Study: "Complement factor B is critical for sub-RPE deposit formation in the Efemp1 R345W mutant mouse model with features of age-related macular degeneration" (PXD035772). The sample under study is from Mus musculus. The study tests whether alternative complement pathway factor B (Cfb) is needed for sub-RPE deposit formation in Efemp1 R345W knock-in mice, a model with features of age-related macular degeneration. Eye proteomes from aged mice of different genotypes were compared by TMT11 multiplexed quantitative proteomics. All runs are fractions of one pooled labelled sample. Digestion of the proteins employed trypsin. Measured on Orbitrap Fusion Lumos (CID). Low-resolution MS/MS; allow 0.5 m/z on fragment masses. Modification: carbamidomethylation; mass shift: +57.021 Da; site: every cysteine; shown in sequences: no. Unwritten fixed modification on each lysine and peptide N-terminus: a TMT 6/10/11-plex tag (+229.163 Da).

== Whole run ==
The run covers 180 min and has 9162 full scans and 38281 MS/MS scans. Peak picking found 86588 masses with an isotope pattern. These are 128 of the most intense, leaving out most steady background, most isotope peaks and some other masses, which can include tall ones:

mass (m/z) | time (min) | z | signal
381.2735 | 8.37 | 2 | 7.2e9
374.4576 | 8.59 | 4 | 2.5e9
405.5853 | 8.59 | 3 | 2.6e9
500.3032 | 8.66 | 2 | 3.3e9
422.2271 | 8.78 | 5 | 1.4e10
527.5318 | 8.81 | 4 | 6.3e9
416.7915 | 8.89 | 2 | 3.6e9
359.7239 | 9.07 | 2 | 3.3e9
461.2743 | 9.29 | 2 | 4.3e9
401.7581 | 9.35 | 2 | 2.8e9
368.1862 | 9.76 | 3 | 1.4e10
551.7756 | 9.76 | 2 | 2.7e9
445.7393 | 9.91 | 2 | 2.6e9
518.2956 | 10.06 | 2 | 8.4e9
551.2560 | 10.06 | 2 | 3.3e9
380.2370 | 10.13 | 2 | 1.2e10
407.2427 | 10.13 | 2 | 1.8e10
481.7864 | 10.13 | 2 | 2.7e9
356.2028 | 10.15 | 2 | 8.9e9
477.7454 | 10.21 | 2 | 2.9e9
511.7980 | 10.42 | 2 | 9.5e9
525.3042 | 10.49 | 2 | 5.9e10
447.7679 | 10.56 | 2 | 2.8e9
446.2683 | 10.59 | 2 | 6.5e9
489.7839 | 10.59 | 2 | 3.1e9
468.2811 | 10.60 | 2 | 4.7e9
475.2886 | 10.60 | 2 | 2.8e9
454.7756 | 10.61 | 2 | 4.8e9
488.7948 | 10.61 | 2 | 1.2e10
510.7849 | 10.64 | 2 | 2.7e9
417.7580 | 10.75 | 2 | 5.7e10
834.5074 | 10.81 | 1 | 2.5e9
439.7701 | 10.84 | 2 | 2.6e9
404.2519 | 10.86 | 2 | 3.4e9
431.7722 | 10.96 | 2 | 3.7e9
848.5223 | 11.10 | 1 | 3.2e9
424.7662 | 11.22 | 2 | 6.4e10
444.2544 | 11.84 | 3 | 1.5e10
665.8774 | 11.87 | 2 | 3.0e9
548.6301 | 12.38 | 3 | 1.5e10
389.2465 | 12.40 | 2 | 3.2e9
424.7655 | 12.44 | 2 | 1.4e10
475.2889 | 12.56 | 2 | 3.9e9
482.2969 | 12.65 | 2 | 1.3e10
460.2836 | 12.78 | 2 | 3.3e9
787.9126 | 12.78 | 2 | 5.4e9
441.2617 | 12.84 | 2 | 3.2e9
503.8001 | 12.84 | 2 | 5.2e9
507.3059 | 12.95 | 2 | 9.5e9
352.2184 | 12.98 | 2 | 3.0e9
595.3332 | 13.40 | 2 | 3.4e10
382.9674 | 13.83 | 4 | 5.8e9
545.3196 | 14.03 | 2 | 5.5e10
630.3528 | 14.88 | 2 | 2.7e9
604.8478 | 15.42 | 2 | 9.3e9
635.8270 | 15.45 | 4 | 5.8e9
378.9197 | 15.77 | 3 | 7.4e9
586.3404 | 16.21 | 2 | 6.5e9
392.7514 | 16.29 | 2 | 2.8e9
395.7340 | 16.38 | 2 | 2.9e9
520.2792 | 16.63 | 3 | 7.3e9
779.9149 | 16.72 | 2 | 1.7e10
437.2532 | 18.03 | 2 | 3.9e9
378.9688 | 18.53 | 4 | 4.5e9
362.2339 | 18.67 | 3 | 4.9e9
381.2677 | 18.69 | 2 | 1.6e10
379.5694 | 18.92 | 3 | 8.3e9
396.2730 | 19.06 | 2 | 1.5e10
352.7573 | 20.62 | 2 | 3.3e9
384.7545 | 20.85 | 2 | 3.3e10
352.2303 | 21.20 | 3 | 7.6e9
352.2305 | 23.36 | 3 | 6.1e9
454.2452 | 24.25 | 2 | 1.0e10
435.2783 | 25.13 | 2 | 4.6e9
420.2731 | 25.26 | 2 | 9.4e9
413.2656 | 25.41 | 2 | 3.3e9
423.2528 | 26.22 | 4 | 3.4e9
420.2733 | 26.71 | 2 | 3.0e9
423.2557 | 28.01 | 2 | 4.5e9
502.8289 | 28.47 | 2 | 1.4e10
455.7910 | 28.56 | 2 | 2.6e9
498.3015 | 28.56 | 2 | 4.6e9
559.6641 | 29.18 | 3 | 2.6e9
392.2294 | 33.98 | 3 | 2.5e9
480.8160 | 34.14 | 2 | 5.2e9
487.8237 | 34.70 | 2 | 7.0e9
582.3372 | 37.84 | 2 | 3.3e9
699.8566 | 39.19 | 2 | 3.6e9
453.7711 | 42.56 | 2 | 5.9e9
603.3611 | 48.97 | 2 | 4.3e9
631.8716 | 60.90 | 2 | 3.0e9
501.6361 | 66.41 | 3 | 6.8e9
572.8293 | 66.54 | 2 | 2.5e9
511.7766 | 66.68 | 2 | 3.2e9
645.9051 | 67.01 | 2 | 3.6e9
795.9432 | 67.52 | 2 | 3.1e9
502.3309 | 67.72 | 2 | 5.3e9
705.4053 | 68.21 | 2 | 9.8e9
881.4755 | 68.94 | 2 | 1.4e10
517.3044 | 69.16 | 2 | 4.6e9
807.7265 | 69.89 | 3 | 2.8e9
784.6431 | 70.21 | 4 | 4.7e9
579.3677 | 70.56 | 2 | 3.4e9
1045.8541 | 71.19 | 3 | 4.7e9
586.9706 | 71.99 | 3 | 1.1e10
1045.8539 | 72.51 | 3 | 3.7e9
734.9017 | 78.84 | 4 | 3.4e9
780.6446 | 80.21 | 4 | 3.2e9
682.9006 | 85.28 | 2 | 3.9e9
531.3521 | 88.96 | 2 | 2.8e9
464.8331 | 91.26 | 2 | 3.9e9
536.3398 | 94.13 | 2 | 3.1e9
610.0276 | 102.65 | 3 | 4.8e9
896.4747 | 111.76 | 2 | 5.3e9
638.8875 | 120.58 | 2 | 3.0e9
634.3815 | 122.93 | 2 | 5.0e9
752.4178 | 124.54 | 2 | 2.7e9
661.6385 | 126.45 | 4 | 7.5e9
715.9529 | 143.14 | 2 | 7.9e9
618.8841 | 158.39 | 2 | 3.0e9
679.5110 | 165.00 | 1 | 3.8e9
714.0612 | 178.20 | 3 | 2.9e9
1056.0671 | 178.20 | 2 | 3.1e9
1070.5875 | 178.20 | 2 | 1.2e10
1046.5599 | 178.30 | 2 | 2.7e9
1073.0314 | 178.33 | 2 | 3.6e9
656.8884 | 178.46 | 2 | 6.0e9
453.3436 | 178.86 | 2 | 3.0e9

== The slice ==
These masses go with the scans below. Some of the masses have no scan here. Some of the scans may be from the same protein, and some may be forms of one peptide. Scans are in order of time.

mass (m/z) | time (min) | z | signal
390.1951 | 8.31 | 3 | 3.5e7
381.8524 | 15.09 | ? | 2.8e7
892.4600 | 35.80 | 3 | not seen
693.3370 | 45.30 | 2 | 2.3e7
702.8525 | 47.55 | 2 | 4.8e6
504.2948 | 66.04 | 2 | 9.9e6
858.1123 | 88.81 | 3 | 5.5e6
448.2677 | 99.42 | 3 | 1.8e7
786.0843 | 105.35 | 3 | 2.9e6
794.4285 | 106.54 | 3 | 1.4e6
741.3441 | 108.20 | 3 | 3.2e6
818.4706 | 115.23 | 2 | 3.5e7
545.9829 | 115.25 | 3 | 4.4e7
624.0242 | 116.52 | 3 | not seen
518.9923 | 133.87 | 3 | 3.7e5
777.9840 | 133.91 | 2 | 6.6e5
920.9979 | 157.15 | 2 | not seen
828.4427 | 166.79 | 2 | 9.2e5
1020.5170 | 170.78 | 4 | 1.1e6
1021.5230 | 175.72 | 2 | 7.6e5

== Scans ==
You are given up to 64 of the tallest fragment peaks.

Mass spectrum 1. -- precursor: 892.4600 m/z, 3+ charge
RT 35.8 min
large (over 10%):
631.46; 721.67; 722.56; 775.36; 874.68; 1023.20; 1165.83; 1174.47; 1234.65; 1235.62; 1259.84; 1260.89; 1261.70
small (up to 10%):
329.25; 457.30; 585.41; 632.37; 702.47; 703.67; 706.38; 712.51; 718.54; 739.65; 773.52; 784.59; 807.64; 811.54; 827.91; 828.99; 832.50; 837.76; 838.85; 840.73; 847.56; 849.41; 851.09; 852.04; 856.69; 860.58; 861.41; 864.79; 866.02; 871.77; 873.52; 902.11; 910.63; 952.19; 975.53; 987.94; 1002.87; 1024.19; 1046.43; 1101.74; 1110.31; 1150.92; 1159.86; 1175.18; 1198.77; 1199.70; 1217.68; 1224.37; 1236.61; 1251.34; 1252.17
Peak identities: 631.46 [y4], 702.47 [y5], 773.52 [y6], 1198.77 [y10], 721.67 [y12^2+], 807.64 [y14^2+], 851.09 [y15^2+], 1046.43 [y19^2+], 1110.31 [y20^2+], 1174.47 [y21^2+], 329.25 [b1], 457.30 [b2], 585.41 [b3], 975.53 [b7], 1234.65 [b10], 739.65 [b12^2+], 952.19 [b16^2+], 1023.20 [b18^2+], 1217.68 [b10-17], 632.37 [y4 M+1], 1199.70 [y10 M+1], 1235.62 [b10 M+1]
Candidate: VQQSSESSGN(deam)SRPQAEAAPGTK - 0.98
From: Zinc finger CCCH domain-containing protein 11A (Zc3h11a, Q6NZF1)

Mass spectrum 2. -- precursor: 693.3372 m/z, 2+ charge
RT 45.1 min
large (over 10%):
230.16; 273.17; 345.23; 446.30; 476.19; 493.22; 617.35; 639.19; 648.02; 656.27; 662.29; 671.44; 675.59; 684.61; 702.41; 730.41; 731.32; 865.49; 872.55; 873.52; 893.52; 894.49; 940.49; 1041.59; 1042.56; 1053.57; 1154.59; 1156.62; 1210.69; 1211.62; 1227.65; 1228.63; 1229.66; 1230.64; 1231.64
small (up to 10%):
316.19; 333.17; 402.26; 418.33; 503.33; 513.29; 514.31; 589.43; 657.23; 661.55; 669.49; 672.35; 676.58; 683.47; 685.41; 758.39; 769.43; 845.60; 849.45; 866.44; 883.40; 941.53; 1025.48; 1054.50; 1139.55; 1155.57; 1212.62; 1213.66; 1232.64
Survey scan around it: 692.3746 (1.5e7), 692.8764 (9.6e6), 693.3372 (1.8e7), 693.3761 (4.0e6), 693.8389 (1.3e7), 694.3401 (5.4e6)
Peak identities: 333.17 [y3], 493.22 [y4], 656.27 [y5], 769.43 [y6], 883.40 [y7], 940.49 [y8], 1041.59 [y9], 345.23 [b1], 446.30 [b2], 503.33 [b3], 617.35 [b4], 730.41 [b5], 893.52 [b6], 1053.57 [b7], 1154.59 [b8], 1211.62 [b9], 316.19 [y3-17], 476.19 [y4-17], 418.33 [a2], 589.43 [a4], 702.41 [a5], 1025.48 [a7], 865.49 [y7-18 or a6], 684.61 [precursor-18^2+], 657.23 [y5 M+1], 731.32 [b5 M+1], 894.49 [b6 M+1], 941.53 [y8 M+1], 1042.56 [y9 M+1], 1054.50 [b7 M+1], 1155.57 [b8 M+1], 1212.62 [b9 M+1]
Candidate: DTGNLYCTGR - 0.99
From: Desmocollin-2 (Dsc2, P55292)

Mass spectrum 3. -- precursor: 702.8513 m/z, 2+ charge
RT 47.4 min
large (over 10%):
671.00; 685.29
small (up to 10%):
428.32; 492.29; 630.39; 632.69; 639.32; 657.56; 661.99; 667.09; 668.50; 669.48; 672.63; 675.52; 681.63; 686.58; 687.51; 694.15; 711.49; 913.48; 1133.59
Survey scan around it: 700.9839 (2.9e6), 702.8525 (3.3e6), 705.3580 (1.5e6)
Peak identities: 711.49 [y7], 913.48 [y9], 492.29 [b2], 1133.59 [b9]
Candidate: M(ox)DSDAASPLPR - 0.90
From: Pleckstrin homology-like domain family B member 1 (Phldb1, Q6PDH0)

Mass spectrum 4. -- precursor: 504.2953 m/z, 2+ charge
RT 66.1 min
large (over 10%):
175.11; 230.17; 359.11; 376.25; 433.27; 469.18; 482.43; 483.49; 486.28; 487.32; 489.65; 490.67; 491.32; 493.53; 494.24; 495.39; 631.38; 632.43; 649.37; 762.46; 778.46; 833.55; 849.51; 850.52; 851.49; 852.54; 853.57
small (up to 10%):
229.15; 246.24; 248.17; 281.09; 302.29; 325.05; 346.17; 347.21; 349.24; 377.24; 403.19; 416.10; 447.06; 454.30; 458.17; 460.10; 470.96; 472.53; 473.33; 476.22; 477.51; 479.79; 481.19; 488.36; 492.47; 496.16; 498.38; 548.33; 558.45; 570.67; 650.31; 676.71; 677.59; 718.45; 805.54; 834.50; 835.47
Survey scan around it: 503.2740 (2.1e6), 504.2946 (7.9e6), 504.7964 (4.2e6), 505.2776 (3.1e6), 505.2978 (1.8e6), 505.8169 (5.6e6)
Peak identities: 175.11 [y1], 246.24 [y2], 359.11 [y3], 631.38 [y6], 377.24 [b1], 548.33 [b3], 649.37 [b4], 762.46 [b5], 833.55 [b6], 229.15 [y2-17], 349.24 [a1], 805.54 [a6], 495.39 [precursor-18^2+], 650.31 [b4 M+1], 834.50 [b6 M+1]
Candidate: FGNTLAR - 0.90
From: Protein mono-ADP-ribosyltransferase PARP12 (Parp12, Q8BZ20)

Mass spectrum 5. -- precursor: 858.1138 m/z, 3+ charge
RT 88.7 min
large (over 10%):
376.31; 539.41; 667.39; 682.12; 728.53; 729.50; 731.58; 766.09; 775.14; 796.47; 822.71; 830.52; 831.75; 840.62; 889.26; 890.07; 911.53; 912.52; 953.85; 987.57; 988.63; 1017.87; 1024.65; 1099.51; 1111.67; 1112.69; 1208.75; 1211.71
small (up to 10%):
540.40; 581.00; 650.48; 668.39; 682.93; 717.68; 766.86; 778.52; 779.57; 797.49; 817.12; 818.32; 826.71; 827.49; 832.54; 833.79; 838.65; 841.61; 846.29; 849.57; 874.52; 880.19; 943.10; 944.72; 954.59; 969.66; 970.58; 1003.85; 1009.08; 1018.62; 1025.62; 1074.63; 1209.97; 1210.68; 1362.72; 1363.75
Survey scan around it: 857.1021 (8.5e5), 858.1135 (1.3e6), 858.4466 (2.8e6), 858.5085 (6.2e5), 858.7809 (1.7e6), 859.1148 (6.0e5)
Peak identities: 376.31 [y1], 539.41 [y2], 667.39 [y3], 796.47 [y4], 911.53 [y5], 1024.65 [y6], 1111.67 [y7], 1210.68 [y8], 581.00 [b10^2+], 1362.72 [b12], 682.12 [b12^2+], 731.58 [b13^2+], 775.14 [b14^2+], 831.75 [b15^2+], 889.26 [b16^2+], 953.85 [b17^2+], 1017.87 [b18^2+], 1099.51 [b19^2+], 650.48 [y3-17], 778.52 [y4-18], 728.53 [b5-17], 840.62 [b6-18], 766.09 [b14-18^2+], 822.71 [b15-18^2+], 880.19 [b16-18^2+], 830.52 [a6], 540.40 [y2 M+1], 668.39 [y3 M+1], 729.50 [b5-17 M+1], 797.49 [y4 M+1], 912.52 [y5 M+1], 1025.62 [y6 M+1], 1112.69 [y7 M+1], 1363.75 [b12 M+1]
Candidate: RTGSNISGASSDVSLDEQYK - 0.90
From: Oxysterol-binding protein 1 (Osbp, Q3B7Z2)

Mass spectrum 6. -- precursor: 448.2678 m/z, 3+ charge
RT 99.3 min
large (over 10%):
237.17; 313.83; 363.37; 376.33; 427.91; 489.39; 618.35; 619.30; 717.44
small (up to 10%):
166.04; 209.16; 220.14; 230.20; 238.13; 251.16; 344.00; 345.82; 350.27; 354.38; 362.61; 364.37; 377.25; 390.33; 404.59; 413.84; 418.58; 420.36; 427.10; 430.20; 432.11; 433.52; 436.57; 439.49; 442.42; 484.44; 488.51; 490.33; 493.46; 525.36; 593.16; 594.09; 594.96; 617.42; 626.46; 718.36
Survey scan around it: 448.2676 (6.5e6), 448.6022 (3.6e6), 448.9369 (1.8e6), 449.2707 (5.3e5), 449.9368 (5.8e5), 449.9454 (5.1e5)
Peak identities: 376.33 [y1], 489.39 [y2], 626.46 [y3], 313.83 [y3^2+], 363.37 [y4^2+], 618.35 [b3], 717.44 [b4], 427.91 [b5^2+], 484.44 [b6^2+], 350.27 [b4-18^2+], 442.42 [precursor-18^3+], 377.25 [y1 M+1], 490.33 [y2 M+1], 619.30 [b3 M+1], 718.36 [b4 M+1]
Candidate: CIDVHLK - 0.90

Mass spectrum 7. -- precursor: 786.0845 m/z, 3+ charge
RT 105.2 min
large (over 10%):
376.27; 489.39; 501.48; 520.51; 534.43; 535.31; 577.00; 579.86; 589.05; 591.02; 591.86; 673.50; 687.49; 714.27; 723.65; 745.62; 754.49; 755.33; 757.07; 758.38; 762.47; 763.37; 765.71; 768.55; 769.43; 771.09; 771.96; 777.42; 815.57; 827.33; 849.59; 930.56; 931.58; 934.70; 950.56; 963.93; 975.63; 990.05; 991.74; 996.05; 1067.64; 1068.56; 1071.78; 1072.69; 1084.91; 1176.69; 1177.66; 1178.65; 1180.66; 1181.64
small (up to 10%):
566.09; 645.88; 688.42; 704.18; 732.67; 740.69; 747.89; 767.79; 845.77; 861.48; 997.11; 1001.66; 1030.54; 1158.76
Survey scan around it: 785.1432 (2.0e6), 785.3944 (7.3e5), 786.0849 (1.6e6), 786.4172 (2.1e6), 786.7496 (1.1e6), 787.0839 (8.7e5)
Peak identities: 376.27 [y1], 489.39 [y2], 762.47 [y5], 849.59 [y6], 950.56 [y7], 1176.69 [y9], 589.05 [y9^2+], 714.27 [y11^2+], 815.57 [b5], 930.56 [b6], 1067.64 [b7], 534.43 [b7^2+], 1180.66 [b8], 591.02 [b8^2+], 704.18 [b10^2+], 754.49 [b11^2+], 934.70 [b15^2+], 687.49 [b4 or y4-18], 931.58 [b6 M+1], 1177.66 [y9 M+1], 1181.64 [b8 M+1]
Candidate: LTQDQDHLPETSGTDIK - 0.95
From: Myeloid cell nuclear differentiation antigen-like protein (Mndal, D0QMC3)

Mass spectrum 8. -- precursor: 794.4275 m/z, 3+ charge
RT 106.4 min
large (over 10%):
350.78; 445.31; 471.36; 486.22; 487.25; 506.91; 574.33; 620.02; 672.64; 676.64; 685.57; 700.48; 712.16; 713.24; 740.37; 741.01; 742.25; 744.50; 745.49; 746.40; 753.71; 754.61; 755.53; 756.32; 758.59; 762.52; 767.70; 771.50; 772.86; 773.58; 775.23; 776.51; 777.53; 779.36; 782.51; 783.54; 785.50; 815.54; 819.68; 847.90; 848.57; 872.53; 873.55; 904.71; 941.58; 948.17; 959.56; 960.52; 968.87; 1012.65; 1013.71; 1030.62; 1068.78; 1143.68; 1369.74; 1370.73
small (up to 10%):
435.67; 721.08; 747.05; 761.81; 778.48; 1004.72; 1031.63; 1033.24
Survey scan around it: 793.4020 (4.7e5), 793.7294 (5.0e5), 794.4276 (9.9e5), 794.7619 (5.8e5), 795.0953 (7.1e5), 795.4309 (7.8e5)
Peak identities: 445.31 [y5], 574.33 [y6], 744.50 [y8], 815.54 [y9], 872.53 [y10], 959.56 [y11], 1030.62 [y12], 1143.68 [y13], 1369.74 [y15], 685.57 [y15^2+], 721.08 [y16^2+], 700.48 [b5], 350.78 [b5^2+], 771.50 [b6], 941.58 [b8], 471.36 [b8^2+], 1012.65 [b9], 506.91 [b9^2+], 620.02 [b11^2+], 676.64 [b12^2+], 712.16 [b13^2+], 755.53 [b14^2+], 819.68 [b16^2+], 847.90 [b17^2+], 904.71 [b18^2+], 1004.72 [b20^2+], 1033.24 [b21^2+], 1068.78 [b22^2+], 745.49 [y8 M+1], 873.55 [y10 M+1], 960.52 [y11 M+1], 1013.71 [b9 M+1], 1031.63 [y12 M+1], 1370.73 [y15 M+1]
Candidate: RAGADAVAAPELASGAGIEAGAAR - 0.99
From: Heparin binding growth factor (Hdgf, A0AA74KSY4)

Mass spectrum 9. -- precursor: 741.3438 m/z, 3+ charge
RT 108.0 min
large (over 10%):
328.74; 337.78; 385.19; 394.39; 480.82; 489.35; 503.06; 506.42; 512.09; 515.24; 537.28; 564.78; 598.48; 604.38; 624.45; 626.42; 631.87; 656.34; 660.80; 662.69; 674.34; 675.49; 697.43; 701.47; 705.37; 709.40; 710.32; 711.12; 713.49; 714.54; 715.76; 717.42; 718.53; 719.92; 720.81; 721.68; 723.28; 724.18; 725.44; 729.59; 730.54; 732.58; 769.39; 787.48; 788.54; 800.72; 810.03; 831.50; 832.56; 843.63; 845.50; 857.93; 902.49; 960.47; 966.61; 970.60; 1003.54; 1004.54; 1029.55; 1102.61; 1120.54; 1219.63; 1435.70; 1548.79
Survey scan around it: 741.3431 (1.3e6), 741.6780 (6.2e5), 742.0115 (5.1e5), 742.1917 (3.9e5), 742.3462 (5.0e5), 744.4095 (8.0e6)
Peak identities: 537.28 [y4], 674.34 [y5], 337.78 [y5^2+], 787.48 [y6], 394.39 [y6^2+], 902.49 [y7], 1003.54 [y8], 1102.61 [y9], 631.87 [y10^2+], 810.03 [y13^2+], 489.35 [b2], 604.38 [b3], 717.42 [b4], 831.50 [b5], 960.47 [b6], 480.82 [b6^2+], 1120.54 [b7], 1219.63 [b8], 660.80 [b9^2+], 1435.70 [b10], 1548.79 [b11], 843.63 [b12^2+], 656.34 [y5-18], 769.39 [y6-18], 709.40 [b10-18^2+], 675.49 [y5 M+1], 788.54 [y6 M+1], 1004.54 [y8 M+1]
Candidate: CVDINECVTDLHTCTR - 0.99
From: Fibulin-2 (Fbln2, P37889)

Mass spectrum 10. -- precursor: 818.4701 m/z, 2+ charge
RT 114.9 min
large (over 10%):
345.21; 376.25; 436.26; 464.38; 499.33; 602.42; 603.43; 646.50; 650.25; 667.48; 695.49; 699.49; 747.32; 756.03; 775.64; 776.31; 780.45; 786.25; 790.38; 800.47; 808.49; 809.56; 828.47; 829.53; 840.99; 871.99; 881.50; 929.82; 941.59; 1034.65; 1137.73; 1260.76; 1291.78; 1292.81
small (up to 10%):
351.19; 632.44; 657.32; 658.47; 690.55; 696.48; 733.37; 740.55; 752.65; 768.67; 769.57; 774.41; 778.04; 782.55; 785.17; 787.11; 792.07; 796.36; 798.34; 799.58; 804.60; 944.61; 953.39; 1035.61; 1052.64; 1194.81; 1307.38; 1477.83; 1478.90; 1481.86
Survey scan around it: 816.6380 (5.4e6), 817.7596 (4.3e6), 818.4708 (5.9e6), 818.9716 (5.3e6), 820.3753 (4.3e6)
Peak identities: 376.25 [y1], 602.42 [y3], 828.47 [y5], 941.59 [y6], 1137.73 [y8], 1194.81 [y9], 1291.78 [y10], 646.50 [y10^2+], 345.21 [b1], 499.33 [b3], 695.49 [b5], 808.49 [b6], 1034.65 [b8], 1260.76 [b10], 667.48 [a5], 603.43 [y3 M+1], 696.48 [b5 M+1], 829.53 [y5 M+1], 1035.61 [b8 M+1], 1292.81 [y10 M+1]
Candidate: DPGPVIPEPEK - 0.99
From: Microtubule-associated protein 6 (Map6, Q7TSJ2)

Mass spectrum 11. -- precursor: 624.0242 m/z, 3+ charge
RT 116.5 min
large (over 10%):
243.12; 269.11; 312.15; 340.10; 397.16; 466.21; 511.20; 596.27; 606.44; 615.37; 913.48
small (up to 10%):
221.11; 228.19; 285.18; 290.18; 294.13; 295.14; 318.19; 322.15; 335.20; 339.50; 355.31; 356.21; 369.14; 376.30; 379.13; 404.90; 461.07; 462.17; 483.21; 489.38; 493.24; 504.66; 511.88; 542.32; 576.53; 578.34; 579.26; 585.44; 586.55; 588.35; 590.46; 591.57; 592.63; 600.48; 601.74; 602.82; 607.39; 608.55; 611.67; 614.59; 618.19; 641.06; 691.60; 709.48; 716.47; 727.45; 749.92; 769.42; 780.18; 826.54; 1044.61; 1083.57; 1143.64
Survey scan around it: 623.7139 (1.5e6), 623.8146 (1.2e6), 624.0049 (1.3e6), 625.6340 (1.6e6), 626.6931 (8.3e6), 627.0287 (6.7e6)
Peak identities: 376.30 [y1], 489.38 [y2], 590.46 [y3], 727.45 [y4], 826.54 [y5], 1083.57 [y7], 542.32 [y7^2+], 578.34 [y8^2+], 585.44 [b3], 716.47 [b4], 1044.61 [b7], 1143.64 [b8], 641.06 [b9^2+], 691.60 [b10^2+], 709.48 [y4-18], 769.42 [b5-18], 356.21 [y7-18^3+ or y7-17^3+], 591.57 [y3 M+1]
Candidate: VQQMAEQVHTLK - 0.90
From: Golgin subfamily A member 2 (Golga2, Q921M4)

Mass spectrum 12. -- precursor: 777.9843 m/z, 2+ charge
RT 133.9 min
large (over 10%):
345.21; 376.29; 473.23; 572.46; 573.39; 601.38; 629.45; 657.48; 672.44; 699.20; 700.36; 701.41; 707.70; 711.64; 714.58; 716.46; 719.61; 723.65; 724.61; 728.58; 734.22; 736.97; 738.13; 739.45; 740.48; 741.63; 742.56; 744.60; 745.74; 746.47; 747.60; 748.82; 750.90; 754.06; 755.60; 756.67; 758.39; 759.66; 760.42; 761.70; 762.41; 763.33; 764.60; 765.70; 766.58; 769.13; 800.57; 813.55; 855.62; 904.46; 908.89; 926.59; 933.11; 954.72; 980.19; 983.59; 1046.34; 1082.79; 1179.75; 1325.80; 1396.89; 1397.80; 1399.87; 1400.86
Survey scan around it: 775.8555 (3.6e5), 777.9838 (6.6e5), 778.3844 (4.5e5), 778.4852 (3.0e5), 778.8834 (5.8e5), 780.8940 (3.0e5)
Peak identities: 376.29 [y1], 572.46 [y3], 629.45 [y4], 742.56 [y5], 855.62 [y6], 954.72 [y7], 1082.79 [y9], 345.21 [b1], 473.23 [b2], 601.38 [b4], 700.36 [b5], 813.55 [b6], 926.59 [b7], 983.59 [b8], 1179.75 [b10], 672.44 [a5], 769.13 [precursor-18^2+], 701.41 [b5 M+1]
Candidate: DQGAVLLGPVK - 0.99
From: Microtubule-associated protein 6 (Map6, Q7TSJ2)

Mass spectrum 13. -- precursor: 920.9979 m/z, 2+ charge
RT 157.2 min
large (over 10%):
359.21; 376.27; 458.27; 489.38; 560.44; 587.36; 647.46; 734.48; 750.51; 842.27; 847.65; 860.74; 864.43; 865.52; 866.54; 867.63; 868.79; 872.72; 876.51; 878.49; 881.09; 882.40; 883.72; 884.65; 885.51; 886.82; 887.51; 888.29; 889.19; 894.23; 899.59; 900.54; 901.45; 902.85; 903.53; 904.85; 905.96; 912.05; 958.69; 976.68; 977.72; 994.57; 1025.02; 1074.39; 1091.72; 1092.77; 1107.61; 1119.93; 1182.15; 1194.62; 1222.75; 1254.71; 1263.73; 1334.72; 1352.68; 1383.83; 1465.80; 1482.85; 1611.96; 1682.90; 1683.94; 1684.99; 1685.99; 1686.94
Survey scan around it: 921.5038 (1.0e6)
Peak identities: 376.27 [y1], 489.38 [y2], 560.44 [y3], 647.46 [y4], 734.48 [y5], 847.65 [y6], 976.68 [y7], 1091.72 [y8], 1254.71 [y9], 1383.83 [y10], 1482.85 [y11], 359.21 [b1], 458.27 [b2], 587.36 [b3], 750.51 [b4], 865.52 [b5], 994.57 [b6], 1107.61 [b7], 1194.62 [b8], 1352.68 [b10], 1465.80 [b11], 958.69 [y7-18], 1263.73 [b9-18], 1334.72 [b10-18], 912.05 [precursor-18^2+], 866.54 [b5 M+1], 977.72 [y7 M+1], 1092.77 [y8 M+1]
Candidate: EVEYDELSSALK - 0.99
From: Cytoplasmic dynein 2 heavy chain 1 (Dync2h1, Q45VK7)

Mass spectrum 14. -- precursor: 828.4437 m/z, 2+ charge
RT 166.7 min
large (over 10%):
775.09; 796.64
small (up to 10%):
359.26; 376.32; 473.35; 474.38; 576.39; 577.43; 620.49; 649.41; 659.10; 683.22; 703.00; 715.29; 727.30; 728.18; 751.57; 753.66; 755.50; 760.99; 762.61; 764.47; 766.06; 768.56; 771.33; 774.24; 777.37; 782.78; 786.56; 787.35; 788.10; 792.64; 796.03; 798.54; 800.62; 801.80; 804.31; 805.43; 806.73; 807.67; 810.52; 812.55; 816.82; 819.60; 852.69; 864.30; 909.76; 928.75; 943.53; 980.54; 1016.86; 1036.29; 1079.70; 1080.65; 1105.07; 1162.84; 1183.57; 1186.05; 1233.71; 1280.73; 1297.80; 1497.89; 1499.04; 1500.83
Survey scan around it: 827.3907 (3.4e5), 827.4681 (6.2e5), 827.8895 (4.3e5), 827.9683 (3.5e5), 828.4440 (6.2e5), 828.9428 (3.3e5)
Peak identities: 762.61 [y7], 1079.70 [y10], 819.60 [precursor-18^2+]
Candidate: EAM(ox)VAFFNAAIAR - 0.65
From: Golgin subfamily A member 2 (Golga2, Q921M4), if the peptide is right

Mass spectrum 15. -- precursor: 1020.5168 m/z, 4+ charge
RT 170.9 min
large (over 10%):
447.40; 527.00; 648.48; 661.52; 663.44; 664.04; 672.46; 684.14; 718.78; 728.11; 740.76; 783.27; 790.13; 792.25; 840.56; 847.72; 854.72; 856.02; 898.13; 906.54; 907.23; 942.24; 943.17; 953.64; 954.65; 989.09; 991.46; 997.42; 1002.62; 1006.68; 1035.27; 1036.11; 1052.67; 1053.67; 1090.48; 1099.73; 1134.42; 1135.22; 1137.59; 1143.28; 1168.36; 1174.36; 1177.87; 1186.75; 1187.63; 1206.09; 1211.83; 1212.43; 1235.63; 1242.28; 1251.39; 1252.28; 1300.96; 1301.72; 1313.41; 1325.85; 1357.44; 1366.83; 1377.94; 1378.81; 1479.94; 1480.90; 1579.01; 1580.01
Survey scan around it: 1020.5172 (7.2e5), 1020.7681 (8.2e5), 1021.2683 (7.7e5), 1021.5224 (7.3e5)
Peak identities: 447.40 [y2], 661.52 [y4], 1325.85 [y10], 663.44 [y10^2+], 728.11 [y11^2+], 792.25 [y12^2+], 856.02 [y13^2+], 906.54 [y14^2+], 1035.27 [y17^2+], 1143.28 [y19^2+], 1186.75 [y20^2+], 1251.39 [y21^2+], 1300.96 [y22^2+], 1357.44 [y23^2+], 672.46 [b5], 840.56 [b7], 953.64 [b8], 1052.67 [b9], 527.00 [b9^2+], 648.48 [b11^2+], 1366.83 [b12], 1479.94 [b13], 1579.01 [b14], 854.72 [b15^2+], 1313.41 [b24^2+], 1377.94 [b25^2+], 1242.28 [y21-18^2+], 1099.73 [y8 or y18^2+], 954.65 [b8 M+1], 1053.67 [b9 M+1], 1480.90 [b13 M+1], 1580.01 [b14 M+1]
Candidate: LASGNPAIVQDAIVESSEGEATQQEPEHGEDTIAK - 0.99
From: WD repeat and FYVE domain-containing protein 3 (Wdfy3, Q6VNB8)

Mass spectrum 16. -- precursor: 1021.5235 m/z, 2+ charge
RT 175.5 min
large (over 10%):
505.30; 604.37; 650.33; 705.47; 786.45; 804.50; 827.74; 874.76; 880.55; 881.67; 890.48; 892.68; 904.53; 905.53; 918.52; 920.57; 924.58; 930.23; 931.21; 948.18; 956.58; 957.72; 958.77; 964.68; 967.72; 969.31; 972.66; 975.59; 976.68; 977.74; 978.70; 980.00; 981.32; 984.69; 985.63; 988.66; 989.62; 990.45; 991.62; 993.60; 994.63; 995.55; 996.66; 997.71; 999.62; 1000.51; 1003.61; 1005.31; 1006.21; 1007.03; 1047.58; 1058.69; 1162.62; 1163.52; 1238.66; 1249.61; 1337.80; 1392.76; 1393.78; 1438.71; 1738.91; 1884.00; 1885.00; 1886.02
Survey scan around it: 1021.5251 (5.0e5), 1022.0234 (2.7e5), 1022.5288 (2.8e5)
Peak identities: 880.55 [y8], 995.55 [y9], 1238.66 [y11], 1337.80 [y12], 1438.71 [y13], 505.30 [b2], 604.37 [b3], 705.47 [b4], 804.50 [b5], 918.52 [b6], 1047.58 [b7], 1162.62 [b8], 1249.61 [b9], 1738.91 [y15-17], 786.45 [b5-18], 890.48 [a6], 881.67 [y8 M+1], 1163.52 [b8 M+1]
Candidate: GW(diox)VTVNEDSGSITIFR - 0.90
From: Desmocollin-2 (Dsc2, P55292)

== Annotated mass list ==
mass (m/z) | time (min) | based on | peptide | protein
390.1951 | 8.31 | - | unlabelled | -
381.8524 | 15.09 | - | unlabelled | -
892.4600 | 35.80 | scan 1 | VQQSSESSGN(deam)SRPQAEAAPGTK | Zc3h11a
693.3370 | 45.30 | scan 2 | DTGNLYCTGR | Dsc2
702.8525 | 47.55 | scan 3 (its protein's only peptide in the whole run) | M(ox)DSDAASPLPR | Phldb1 (rests on one peptide)
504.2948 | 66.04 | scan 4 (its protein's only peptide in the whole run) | FGNTLAR | Parp12 (rests on one peptide)
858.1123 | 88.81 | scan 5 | RTGSNISGASSDVSLDEQYK | Osbp
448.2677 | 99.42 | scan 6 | CIDVHLK | -
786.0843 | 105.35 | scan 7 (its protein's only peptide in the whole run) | LTQDQDHLPETSGTDIK | Mndal (rests on one peptide)
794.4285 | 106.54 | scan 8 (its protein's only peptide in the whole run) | RAGADAVAAPELASGAGIEAGAAR | Hdgf (rests on one peptide)
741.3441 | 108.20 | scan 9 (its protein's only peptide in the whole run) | CVDINECVTDLHTCTR | Fbln2 (rests on one peptide)
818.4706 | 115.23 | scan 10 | DPGPVIPEPEK | Map6
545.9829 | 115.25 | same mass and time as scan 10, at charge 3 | DPGPVIPEPEK | Map6
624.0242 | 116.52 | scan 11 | VQQMAEQVHTLK | Golga2
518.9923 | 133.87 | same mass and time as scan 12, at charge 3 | DQGAVLLGPVK | Map6
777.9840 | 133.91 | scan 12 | DQGAVLLGPVK | Map6
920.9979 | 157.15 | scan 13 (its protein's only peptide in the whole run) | EVEYDELSSALK | Dync2h1 (rests on one peptide)
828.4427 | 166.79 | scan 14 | EAM(ox)VAFFNAAIAR (uncertain) | Golga2, if the peptide is right
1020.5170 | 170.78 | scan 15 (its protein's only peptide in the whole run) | LASGNPAIVQDAIVESSEGEATQQEPEHGEDTIAK | Wdfy3 (rests on one peptide)
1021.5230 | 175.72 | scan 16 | GW(diox)VTVNEDSGSITIFR | Dsc2

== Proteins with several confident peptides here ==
- Scans 2 and 16: 2 peptides of Desmocollin-2 (Dsc2, P55292). These scans cover residues 191-200 and 516-531 of its 902 residues.
- Scans 10 and 12: 2 peptides of Microtubule-associated protein 6 (Map6, Q7TSJ2). These scans cover residues 641-651 and 718-728 of its 906 residues.